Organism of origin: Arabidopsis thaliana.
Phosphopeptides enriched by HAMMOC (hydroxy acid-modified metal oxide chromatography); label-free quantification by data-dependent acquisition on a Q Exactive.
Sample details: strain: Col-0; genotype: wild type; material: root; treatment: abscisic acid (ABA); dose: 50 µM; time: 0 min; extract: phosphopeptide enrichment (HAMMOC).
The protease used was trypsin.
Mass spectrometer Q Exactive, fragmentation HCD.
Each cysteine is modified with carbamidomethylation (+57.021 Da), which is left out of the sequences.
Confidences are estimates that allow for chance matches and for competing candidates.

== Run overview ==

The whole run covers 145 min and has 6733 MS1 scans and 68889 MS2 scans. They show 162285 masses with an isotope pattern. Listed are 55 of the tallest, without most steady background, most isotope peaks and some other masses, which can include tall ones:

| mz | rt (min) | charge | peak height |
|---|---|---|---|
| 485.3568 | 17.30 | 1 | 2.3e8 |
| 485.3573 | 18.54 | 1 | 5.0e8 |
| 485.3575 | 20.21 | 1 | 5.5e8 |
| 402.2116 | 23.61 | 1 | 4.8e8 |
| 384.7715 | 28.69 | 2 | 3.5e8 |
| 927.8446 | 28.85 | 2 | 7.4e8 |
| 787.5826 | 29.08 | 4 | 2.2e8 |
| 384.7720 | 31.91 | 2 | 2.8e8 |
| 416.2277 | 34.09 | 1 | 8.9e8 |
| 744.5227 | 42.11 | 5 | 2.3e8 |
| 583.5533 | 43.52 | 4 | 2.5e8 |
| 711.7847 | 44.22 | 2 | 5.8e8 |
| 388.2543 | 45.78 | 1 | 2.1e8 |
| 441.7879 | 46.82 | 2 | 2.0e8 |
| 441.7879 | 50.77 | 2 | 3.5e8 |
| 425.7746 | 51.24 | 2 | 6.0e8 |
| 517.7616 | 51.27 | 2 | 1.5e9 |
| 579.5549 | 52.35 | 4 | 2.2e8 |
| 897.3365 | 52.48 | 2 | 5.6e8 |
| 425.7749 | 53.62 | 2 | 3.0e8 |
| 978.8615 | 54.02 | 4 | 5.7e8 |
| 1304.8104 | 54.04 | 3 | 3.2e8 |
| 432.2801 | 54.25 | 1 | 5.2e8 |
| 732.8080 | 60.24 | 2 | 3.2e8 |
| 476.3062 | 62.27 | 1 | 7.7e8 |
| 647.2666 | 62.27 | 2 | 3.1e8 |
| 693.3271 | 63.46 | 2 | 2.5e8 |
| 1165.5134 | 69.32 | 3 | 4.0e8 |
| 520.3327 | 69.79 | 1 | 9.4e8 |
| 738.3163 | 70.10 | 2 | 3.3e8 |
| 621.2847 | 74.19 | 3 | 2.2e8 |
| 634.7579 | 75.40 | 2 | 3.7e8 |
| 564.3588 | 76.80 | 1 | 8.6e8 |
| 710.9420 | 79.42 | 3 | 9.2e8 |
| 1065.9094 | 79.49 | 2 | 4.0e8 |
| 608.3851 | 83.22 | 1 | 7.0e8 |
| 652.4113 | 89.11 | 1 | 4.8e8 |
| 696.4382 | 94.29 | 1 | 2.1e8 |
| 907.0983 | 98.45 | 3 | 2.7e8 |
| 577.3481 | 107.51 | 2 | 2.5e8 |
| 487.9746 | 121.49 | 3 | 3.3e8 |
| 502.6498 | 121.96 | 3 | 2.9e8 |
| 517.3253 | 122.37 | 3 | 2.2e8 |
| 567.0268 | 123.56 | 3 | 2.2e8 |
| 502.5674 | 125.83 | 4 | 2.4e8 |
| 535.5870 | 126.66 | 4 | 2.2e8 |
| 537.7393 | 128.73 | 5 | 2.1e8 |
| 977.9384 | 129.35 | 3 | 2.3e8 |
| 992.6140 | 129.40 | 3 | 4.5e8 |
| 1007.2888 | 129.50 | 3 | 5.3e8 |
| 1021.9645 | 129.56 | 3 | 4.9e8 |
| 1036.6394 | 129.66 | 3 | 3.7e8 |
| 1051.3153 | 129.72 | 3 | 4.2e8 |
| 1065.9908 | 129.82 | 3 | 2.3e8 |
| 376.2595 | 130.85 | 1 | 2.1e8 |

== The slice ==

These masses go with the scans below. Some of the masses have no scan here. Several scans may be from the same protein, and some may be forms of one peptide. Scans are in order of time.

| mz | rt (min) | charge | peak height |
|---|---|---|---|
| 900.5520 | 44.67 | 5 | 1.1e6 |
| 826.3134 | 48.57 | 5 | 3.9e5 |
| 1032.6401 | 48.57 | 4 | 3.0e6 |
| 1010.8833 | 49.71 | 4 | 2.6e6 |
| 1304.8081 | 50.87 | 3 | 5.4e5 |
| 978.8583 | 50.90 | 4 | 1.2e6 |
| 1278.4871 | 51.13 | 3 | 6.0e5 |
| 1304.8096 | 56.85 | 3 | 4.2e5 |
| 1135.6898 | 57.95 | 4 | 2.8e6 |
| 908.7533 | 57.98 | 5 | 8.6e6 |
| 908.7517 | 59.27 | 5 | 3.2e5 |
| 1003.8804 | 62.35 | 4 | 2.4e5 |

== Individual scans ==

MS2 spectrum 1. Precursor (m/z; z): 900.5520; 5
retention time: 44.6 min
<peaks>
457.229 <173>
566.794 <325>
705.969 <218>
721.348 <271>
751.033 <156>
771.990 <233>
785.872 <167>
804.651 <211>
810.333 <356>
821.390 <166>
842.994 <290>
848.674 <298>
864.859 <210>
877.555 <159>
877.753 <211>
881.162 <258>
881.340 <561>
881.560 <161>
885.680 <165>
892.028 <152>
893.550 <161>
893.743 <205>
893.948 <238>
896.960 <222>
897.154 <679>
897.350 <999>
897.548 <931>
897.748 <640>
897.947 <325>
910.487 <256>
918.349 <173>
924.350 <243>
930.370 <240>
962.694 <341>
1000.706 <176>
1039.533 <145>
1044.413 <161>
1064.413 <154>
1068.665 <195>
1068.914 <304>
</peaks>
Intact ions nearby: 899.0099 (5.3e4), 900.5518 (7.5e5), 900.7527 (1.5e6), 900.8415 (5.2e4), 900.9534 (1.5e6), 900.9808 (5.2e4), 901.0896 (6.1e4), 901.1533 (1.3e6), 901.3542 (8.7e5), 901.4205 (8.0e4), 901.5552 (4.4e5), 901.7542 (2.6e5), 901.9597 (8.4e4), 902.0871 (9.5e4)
Annotation: 566.79 is y11²⁺, 721.35 is y14²⁺, 785.87 is y15²⁺, 821.39 is y16²⁺, 705.97 is y20³⁺, 804.65 is y22³⁺, 842.99 is y23³⁺, 881.34 is y24³⁺, 924.35 is y25³⁺, 962.69 is y26³⁺, 1000.71 is y27³⁺, 457.23 is b4, 910.49 is b8, 1039.53 is b9, 864.86 is b15²⁺, 1044.41 is b18²⁺, 896.96 is precursor-H2O⁵⁺, 897.15 is precursor-NH3⁵⁺, 897.35 is precursor-NH3⁵⁺ iso1, 897.55 is precursor-NH3⁵⁺ iso2, 897.75 is precursor-NH3⁵⁺ iso3
Possible identities: {"IDLDKPEVEDDDDNDEDDS(+79.97)EDDDEAEGHDGEAGGRSKQSR": 0.90}

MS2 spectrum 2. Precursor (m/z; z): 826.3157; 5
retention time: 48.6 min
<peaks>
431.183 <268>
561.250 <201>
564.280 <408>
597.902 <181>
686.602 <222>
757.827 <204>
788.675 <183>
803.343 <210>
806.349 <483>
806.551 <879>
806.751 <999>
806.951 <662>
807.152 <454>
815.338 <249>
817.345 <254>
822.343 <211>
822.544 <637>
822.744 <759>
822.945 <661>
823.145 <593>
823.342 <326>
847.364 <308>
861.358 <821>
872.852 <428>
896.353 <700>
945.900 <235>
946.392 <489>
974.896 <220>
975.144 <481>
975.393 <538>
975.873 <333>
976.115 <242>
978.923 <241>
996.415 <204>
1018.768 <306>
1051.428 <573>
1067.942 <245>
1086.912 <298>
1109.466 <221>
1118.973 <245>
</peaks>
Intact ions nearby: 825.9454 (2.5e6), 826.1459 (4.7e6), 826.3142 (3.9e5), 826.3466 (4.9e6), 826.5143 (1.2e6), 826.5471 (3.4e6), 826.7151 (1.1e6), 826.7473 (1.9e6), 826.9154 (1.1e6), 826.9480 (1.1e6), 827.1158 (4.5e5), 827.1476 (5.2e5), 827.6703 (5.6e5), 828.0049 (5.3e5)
Annotation: 757.83 is y15²⁺, 815.34 is y16²⁺, 872.85 is y17²⁺, 806.35 is y16-H2O²⁺, 1086.91 is y21-H3PO4²⁺
Possible identities: {"IDLDKPEVEDDDDNDEDDS(+79.97)EDDDEAEGHDGEAGGRSK": 0.60}

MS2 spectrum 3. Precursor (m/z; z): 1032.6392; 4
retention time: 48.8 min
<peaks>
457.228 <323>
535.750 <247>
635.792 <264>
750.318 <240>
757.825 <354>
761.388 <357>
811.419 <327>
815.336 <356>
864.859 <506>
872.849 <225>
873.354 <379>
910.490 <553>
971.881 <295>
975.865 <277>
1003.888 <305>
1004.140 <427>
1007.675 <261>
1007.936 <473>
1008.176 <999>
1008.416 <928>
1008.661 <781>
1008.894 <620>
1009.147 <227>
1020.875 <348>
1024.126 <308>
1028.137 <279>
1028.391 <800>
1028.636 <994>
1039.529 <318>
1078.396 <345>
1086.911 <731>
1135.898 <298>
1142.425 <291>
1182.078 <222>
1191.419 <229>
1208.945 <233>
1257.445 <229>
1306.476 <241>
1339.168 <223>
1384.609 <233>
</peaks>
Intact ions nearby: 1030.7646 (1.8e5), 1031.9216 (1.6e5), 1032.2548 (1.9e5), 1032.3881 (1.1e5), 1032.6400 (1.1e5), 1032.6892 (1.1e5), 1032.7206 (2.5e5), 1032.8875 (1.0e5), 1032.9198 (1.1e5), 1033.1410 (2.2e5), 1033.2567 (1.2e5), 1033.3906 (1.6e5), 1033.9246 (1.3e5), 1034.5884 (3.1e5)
Compared with scan 1, the neutral mass is about 371.20 Da lighter. Recurring here: that scan's b4, b8, b9 and b15²⁺. Moved by the same mass, divided by the ion's charge: scan 1's y14²⁺ to 535.75 (y11²⁺ here), y16²⁺ to 635.79 (y13²⁺ here).
Annotation: 761.39 is y8, 535.75 is y11²⁺, 635.79 is y13²⁺, 757.83 is y15²⁺, 815.34 is y16²⁺, 872.85 is y17²⁺, 1020.88 is y19²⁺, 1078.40 is y20²⁺, 1135.90 is y21²⁺, 457.23 is b4, 811.42 is b7, 910.49 is b8, 1039.53 is b9, 1384.61 is b12, 750.32 is b13²⁺, 864.86 is b15²⁺, 971.88 is y19-H3PO4²⁺, 1086.91 is y21-H3PO4²⁺, 1191.42 is y22-H2O²⁺, 1208.95 is y23-H3PO4²⁺, 1028.14 is precursor-H2O⁴⁺, 1028.39 is precursor-NH3⁴⁺, 873.35 is y17²⁺ iso1, 1028.64 is precursor-NH3⁴⁺ iso1
Possible identities: {"IDLDKPEVEDDDDNDEDDS(+79.97)EDDDEAEGHDGEAGGRSK": 0.90}

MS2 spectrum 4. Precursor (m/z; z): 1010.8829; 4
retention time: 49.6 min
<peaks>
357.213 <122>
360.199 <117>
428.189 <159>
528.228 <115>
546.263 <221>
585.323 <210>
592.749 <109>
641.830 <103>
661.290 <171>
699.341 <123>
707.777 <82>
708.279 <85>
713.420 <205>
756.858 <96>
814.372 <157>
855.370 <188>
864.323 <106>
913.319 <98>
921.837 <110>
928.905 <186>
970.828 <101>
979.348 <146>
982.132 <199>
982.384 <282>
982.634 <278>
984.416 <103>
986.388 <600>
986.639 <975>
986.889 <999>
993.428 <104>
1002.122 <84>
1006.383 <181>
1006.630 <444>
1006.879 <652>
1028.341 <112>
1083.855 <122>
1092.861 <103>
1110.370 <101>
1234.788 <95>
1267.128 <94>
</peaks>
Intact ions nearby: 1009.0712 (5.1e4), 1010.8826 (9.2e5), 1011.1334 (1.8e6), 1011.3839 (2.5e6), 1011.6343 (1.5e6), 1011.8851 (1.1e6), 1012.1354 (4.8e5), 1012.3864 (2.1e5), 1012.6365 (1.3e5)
Annotation: 360.20 is y4, 546.26 is y6, 661.29 is y7, 855.37 is y9, 428.19 is y9²⁺, 984.42 is y10, 528.23 is y11²⁺, 592.75 is y12²⁺, 707.78 is y14²⁺, 913.32 is y17²⁺, 970.83 is y18²⁺, 1028.34 is y19²⁺, 1092.86 is y20²⁺, 357.21 is b3, 585.32 is b5, 713.42 is b6, 641.83 is b11²⁺, 699.34 is b12²⁺, 756.86 is b13²⁺, 814.37 is b14²⁺, 928.91 is b16²⁺, 993.43 is b17²⁺, 864.32 is y17-H3PO4²⁺, 921.84 is y18-H3PO4²⁺, 979.35 is y19-H3PO4²⁺, 1083.86 is y20-H2O²⁺, 986.39 is precursor-H3PO4⁴⁺, 1006.38 is precursor-H2O⁴⁺, 1006.63 is precursor-NH3⁴⁺, 708.28 is y14²⁺ iso1, 986.64 is precursor-H3PO4⁴⁺ iso1, 986.89 is precursor-H3PO4⁴⁺ iso2, 1006.88 is precursor-NH3⁴⁺ iso1
Possible identities: {"KIDLDKPEVEDDDDNDEDDS(+79.97)EDDDEAEGHDGEAGGR": 0.99}

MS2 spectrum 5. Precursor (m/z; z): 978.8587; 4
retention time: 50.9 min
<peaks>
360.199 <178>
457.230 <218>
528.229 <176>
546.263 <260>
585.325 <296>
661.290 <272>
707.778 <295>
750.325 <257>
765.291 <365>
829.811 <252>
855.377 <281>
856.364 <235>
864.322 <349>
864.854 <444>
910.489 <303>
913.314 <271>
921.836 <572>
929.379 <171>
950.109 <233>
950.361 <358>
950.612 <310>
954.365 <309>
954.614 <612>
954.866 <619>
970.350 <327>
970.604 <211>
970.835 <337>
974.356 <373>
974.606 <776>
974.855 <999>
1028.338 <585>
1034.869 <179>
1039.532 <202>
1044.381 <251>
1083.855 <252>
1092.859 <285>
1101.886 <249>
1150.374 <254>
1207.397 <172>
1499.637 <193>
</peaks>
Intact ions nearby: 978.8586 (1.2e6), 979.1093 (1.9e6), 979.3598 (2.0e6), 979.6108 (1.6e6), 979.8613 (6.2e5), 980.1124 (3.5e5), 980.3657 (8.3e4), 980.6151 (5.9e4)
Against scan 4, this peptide measures about 128.10 Da lighter. The peaks in common include that scan's y6, y7, y9, y11²⁺, y14²⁺, y17²⁺, y19²⁺ and y20²⁺. Shifted by that mass, divided by the ion's charge: that scan's b5 to 457.23 (b4 here), b6 to 585.33 (b5 here), b14²⁺ to 750.33 (b13²⁺ here), b16²⁺ to 864.85 (b15²⁺ here), b17²⁺ to 929.38 (b16²⁺ here).
Annotation: 360.20 is y4, 546.26 is y6, 661.29 is y7, 855.38 is y9, 528.23 is y11²⁺, 707.78 is y14²⁺, 765.29 is y15²⁺, 829.81 is y16²⁺, 913.31 is y17²⁺, 1028.34 is y19²⁺, 1092.86 is y20²⁺, 1150.37 is y21²⁺, 1207.40 is y22²⁺, 457.23 is b4, 585.33 is b5, 910.49 is b8, 1039.53 is b9, 1499.64 is b13, 750.33 is b13²⁺, 864.85 is b15²⁺, 929.38 is b16²⁺, 864.32 is y17-H3PO4²⁺, 921.84 is y18-H3PO4²⁺, 1083.86 is y20-H2O²⁺, 954.37 is precursor-H3PO4⁴⁺, 974.36 is precursor-H2O⁴⁺, 974.61 is precursor-NH3⁴⁺, 954.61 is precursor-H3PO4⁴⁺ iso1, 954.87 is precursor-H3PO4⁴⁺ iso2, 974.86 is precursor-NH3⁴⁺ iso1
Possible identities: {"IDLDKPEVEDDDDNDEDDS(+79.97)EDDDEAEGHDGEAGGR": 0.99}

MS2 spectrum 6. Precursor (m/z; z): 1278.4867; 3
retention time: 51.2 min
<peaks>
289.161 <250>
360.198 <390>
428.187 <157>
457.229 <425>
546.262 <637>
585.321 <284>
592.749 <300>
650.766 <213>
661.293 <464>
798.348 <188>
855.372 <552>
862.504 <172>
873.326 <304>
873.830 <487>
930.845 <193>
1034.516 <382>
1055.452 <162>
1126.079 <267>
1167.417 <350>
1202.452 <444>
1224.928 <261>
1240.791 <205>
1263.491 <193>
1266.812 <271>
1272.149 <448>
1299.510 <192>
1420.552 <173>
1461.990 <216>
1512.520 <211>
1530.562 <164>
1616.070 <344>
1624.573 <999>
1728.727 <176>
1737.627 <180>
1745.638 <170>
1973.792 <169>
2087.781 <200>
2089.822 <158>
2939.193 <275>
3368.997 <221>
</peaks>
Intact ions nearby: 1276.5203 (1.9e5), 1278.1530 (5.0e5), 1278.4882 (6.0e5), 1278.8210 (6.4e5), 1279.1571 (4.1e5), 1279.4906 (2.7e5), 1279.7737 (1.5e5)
Annotation: 289.16 is y3, 360.20 is y4, 546.26 is y6, 661.29 is y7, 798.35 is y8, 855.37 is y9, 428.19 is y9²⁺, 1055.45 is y11, 592.75 is y12²⁺, 1299.51 is y13, 1745.64 is y17, 873.33 is y17²⁺, 930.85 is y18²⁺, 1167.42 is y22²⁺, 1224.93 is y23²⁺, 1461.99 is y27²⁺, 1624.57 is y30²⁺, 457.23 is b4, 585.32 is b5, 1728.73 is b15, 2087.78 is b18, 1512.52 is y15-NH3, 1616.07 is y30-NH3²⁺, 1737.63 is y32-NH3²⁺, 1272.15 is precursor-H2O³⁺, 873.83 is y17²⁺ iso1
Possible identities: {"IDLDKPEVEDDDDNDEDDSEDDDEAEGHDGEAGGR isolated at M+1": 0.99}

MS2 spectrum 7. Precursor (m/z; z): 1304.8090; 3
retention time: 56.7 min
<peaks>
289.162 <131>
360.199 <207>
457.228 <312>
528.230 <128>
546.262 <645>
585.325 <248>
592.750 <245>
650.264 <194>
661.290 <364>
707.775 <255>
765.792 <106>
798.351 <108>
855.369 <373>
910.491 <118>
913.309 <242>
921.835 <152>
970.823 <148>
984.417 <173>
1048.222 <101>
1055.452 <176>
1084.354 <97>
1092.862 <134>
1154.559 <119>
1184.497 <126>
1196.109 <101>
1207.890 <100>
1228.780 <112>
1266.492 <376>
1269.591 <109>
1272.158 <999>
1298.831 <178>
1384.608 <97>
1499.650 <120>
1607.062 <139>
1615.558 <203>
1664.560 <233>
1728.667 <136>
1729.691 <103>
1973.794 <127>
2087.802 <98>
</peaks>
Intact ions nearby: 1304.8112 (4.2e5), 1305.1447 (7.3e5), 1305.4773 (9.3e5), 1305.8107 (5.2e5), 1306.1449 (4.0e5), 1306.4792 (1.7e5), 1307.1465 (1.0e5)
Same neutral mass as scan 5, at another charge, but 6 min later. Shared peaks include that scan's y4, y6, y7, y9, y11²⁺, y14²⁺, y17²⁺ and y20²⁺.
Annotation: 289.16 is y3, 360.20 is y4, 546.26 is y6, 661.29 is y7, 798.35 is y8, 855.37 is y9, 984.42 is y10, 1055.45 is y11, 528.23 is y11²⁺, 1184.50 is y12, 592.75 is y12²⁺, 650.26 is y13²⁺, 707.78 is y14²⁺, 913.31 is y17²⁺, 970.82 is y18²⁺, 1092.86 is y20²⁺, 1664.56 is y30²⁺, 1228.78 is y33³⁺, 457.23 is b4, 585.33 is b5, 910.49 is b8, 1154.56 is b10, 1269.59 is b11, 1384.61 is b12, 1499.65 is b13, 2087.80 is b18, 921.84 is y18-H3PO4²⁺, 1084.35 is y20-NH3²⁺, 1615.56 is y30-H3PO4²⁺, 1272.16 is precursor-H3PO4³⁺
Possible identities: {"IDLDKPEVEDDDDNDEDDS(+79.97)EDDDEAEGHDGEAGGR": 0.99}

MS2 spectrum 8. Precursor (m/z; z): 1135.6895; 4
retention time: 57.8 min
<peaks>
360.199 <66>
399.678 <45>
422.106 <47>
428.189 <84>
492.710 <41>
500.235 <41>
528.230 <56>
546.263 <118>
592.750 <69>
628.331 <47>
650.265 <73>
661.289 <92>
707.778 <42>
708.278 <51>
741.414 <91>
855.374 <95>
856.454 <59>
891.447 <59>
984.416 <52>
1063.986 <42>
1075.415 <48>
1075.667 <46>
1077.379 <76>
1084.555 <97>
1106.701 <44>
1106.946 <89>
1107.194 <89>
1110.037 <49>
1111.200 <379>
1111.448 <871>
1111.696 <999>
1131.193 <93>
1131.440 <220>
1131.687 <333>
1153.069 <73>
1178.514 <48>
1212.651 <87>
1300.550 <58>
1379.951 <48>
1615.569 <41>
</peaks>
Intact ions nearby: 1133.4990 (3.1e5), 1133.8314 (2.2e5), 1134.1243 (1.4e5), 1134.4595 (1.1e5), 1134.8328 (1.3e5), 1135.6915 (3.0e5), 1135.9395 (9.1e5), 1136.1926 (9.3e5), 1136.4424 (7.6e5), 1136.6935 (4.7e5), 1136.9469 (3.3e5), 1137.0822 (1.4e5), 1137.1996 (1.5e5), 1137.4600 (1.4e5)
Compared with scan 4, this peptide measures about 499.23 Da heavier. The peaks in common include that scan's y6, y7, y9, y9²⁺, y10, y11²⁺, y12²⁺ and y14²⁺. Shifted by that mass, divided by the ion's charge: that scan's b5 to 1084.56 (b9 here), b6 to 1212.65 (b10 here), b11²⁺ to 891.45 (b15²⁺ here), b14²⁺ to 1063.99 (b18²⁺ here), b16²⁺ to 1178.51 (b20²⁺ here).
Annotation: 360.20 is y4, 546.26 is y6, 661.29 is y7, 399.68 is y8²⁺, 855.37 is y9, 428.19 is y9²⁺, 984.42 is y10, 492.71 is y10²⁺, 528.23 is y11²⁺, 592.75 is y12²⁺, 650.27 is y13²⁺, 707.78 is y14²⁺, 1110.04 is y30³⁺, 500.24 is b4, 628.33 is b5, 741.41 is b6, 1084.56 is b9, 1212.65 is b10, 891.45 is b15²⁺, 1063.99 is b18²⁺, 1178.51 is b20²⁺, 1300.55 is b22²⁺, 1615.57 is y30-H3PO4²⁺, 1111.20 is precursor-H3PO4⁴⁺, 1131.19 is precursor-H2O⁴⁺, 1131.44 is precursor-NH3⁴⁺, 708.28 is y14²⁺ iso1, 1111.45 is precursor-H3PO4⁴⁺ iso1, 1111.70 is precursor-H3PO4⁴⁺ iso2, 1131.69 is precursor-NH3⁴⁺ iso1
Possible identities: {"LEEQKIDLDKPEVEDDDDNDEDDS(+79.97)EDDDEAEGHDGEAGGR": 0.99}

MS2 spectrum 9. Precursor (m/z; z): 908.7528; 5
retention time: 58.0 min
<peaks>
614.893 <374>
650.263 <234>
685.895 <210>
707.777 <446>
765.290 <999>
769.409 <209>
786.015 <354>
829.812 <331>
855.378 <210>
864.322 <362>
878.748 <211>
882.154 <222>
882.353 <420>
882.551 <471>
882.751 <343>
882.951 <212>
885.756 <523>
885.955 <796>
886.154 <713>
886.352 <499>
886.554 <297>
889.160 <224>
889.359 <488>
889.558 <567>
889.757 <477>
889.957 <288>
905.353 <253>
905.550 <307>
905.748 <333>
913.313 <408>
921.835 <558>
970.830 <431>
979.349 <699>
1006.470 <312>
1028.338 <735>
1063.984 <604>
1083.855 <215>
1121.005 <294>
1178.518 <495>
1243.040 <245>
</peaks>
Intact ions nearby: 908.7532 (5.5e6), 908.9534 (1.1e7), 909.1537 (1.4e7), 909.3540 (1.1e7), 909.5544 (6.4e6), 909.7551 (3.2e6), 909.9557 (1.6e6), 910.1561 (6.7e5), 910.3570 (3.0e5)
The same neutral mass as scan 8, at another charge and at about the same time. Recurring here: scan 8's b18²⁺, b20²⁺, y9, y13²⁺ and y14²⁺.
Annotation: 855.38 is y9, 650.26 is y13²⁺, 707.78 is y14²⁺, 765.29 is y15²⁺, 829.81 is y16²⁺, 913.31 is y17²⁺, 970.83 is y18²⁺, 1028.34 is y19²⁺, 685.90 is y19³⁺, 769.41 is b13²⁺, 1006.47 is b17²⁺, 1063.98 is b18²⁺, 1121.01 is b19²⁺, 1178.52 is b20²⁺, 786.02 is b20³⁺, 1243.04 is b21²⁺, 864.32 is y17-H3PO4²⁺, 921.84 is y18-H3PO4²⁺, 979.35 is y19-H3PO4²⁺, 1083.86 is y20-H2O²⁺, 889.16 is precursor-H3PO4⁵⁺, 905.35 is precursor-NH3⁵⁺, 889.36 is precursor-H3PO4⁵⁺ iso1, 889.56 is precursor-H3PO4⁵⁺ iso2, 889.76 is precursor-H3PO4⁵⁺ iso3, 905.55 is precursor-NH3⁵⁺ iso1, 905.75 is precursor-NH3⁵⁺ iso2
Possible identities: {"LEEQKIDLDKPEVEDDDDNDEDDS(+79.97)EDDDEAEGHDGEAGGR": 0.90}

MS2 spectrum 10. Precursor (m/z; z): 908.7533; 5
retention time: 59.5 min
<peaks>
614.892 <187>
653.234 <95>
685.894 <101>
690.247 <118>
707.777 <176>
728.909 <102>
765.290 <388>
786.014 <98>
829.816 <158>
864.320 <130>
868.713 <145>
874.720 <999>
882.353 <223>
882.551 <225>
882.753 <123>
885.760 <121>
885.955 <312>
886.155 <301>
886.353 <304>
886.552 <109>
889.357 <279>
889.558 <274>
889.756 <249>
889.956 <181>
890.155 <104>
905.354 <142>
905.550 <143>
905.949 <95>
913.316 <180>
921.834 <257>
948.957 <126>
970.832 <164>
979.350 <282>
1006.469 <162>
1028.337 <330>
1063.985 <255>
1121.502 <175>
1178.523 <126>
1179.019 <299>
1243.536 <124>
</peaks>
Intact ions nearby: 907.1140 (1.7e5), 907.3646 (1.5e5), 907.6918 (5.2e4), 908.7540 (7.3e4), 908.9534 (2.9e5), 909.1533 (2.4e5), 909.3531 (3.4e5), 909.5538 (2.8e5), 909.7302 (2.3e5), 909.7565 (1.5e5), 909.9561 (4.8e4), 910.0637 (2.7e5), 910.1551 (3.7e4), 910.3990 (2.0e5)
The same neutral mass as scan 8, in a different charge state, but 2 min later. The peaks in common include scan 8's b18²⁺, b20²⁺ and y14²⁺.
Annotation: 707.78 is y14²⁺, 765.29 is y15²⁺, 829.82 is y16²⁺, 913.32 is y17²⁺, 970.83 is y18²⁺, 1028.34 is y19²⁺, 685.89 is y19³⁺, 728.91 is y20³⁺, 948.96 is b16²⁺, 1006.47 is b17²⁺, 1063.99 is b18²⁺, 1178.52 is b20²⁺, 786.01 is b20³⁺, 864.32 is y17-H3PO4²⁺, 921.83 is y18-H3PO4²⁺, 979.35 is y19-H3PO4²⁺, 905.35 is precursor-NH3⁵⁺, 905.55 is precursor-NH3⁵⁺ iso1, 1179.02 is b20²⁺ iso1
Possible identities: {"LEEQKIDLDKPEVEDDDDNDEDDS(+79.97)EDDDEAEGHDGEAGGR": 0.90}

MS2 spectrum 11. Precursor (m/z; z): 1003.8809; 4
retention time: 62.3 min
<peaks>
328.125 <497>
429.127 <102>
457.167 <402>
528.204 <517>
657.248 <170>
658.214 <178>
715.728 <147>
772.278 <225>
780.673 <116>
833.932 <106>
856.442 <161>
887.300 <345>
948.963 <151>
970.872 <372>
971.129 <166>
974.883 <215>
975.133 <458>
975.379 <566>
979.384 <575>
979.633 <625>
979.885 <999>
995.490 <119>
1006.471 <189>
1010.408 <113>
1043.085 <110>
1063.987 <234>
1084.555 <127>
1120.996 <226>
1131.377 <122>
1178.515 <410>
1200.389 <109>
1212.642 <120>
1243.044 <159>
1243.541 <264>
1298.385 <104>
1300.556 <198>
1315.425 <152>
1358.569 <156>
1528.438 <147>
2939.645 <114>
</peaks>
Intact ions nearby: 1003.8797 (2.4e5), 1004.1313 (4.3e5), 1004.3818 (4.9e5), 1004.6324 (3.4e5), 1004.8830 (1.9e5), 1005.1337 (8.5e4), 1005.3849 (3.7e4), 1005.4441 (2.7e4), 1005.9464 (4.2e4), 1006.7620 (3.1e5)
Relative to scan 9, this peptide measures about 527.23 Da lighter. Recurring here: scan 9's b17²⁺, b18²⁺, b19²⁺, b20²⁺ and b21²⁺.
Annotation: 328.13 is y3, 457.17 is y4, 528.20 is y5, 657.25 is y6, 772.28 is y7, 887.30 is y8, 1131.38 is y10, 1298.39 is y11, 1528.44 is y13, 856.44 is b7, 1084.56 is b9, 1212.64 is b10, 833.93 is b14²⁺, 948.96 is b16²⁺, 1006.47 is b17²⁺, 1063.99 is b18²⁺, 1121.00 is b19²⁺, 1178.52 is b20²⁺, 1243.04 is b21²⁺, 1300.56 is b22²⁺, 1200.39 is y11-H3PO4, 1315.43 is y12-H3PO4, 658.21 is y12-H3PO4²⁺, 715.73 is y13-H3PO4²⁺, 979.38 is precursor-H3PO4⁴⁺, 979.63 is precursor-H3PO4⁴⁺ iso1, 979.89 is precursor-H3PO4⁴⁺ iso2, 1243.54 is b21²⁺ iso1
Possible identities: {"LEEQKIDLDKPEVEDDDDNDEDDS(+79.97)EDDDEAEGHD": 0.99}

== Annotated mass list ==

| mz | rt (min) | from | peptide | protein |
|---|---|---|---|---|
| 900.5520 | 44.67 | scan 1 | IDLDKPEVEDDDDNDEDDS(+79.97)EDDDEAEGHDGEAGGRSKQSR | At5g13850 |
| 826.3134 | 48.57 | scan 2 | IDLDKPEVEDDDDNDEDDS(+79.97)EDDDEAEGHDGEAGGRSK (uncertain) | At5g13850, if the peptide is right |
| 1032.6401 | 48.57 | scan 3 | IDLDKPEVEDDDDNDEDDS(+79.97)EDDDEAEGHDGEAGGRSK | At5g13850 |
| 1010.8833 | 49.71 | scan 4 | KIDLDKPEVEDDDDNDEDDS(+79.97)EDDDEAEGHDGEAGGR | At5g13850 |
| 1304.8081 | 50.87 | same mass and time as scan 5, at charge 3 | IDLDKPEVEDDDDNDEDDS(+79.97)EDDDEAEGHDGEAGGR | At5g13850 |
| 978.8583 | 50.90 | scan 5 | IDLDKPEVEDDDDNDEDDS(+79.97)EDDDEAEGHDGEAGGR | At5g13850 |
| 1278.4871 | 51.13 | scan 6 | IDLDKPEVEDDDDNDEDDSEDDDEAEGHDGEAGGR isolated at M+1 | At5g13850 |
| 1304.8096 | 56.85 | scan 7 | IDLDKPEVEDDDDNDEDDS(+79.97)EDDDEAEGHDGEAGGR | At5g13850 |
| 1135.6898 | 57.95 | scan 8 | LEEQKIDLDKPEVEDDDDNDEDDS(+79.97)EDDDEAEGHDGEAGGR | At5g13850 |
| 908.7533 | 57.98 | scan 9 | LEEQKIDLDKPEVEDDDDNDEDDS(+79.97)EDDDEAEGHDGEAGGR | At5g13850 |
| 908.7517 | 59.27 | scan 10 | LEEQKIDLDKPEVEDDDDNDEDDS(+79.97)EDDDEAEGHDGEAGGR | At5g13850 |
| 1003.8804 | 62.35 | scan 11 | LEEQKIDLDKPEVEDDDDNDEDDS(+79.97)EDDDEAEGHD | At5g13850 |

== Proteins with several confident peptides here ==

- Scans 1, 3, 4, 5, 6, 7, 8, 9, 10 and 11: 6 peptides of Nascent polypeptide-associated complex subunit alpha-like protein 3 (At5g13850, Q6ICZ8). These scans cover residues 13-57 of its 204 residues. Scan 2 may belong here too.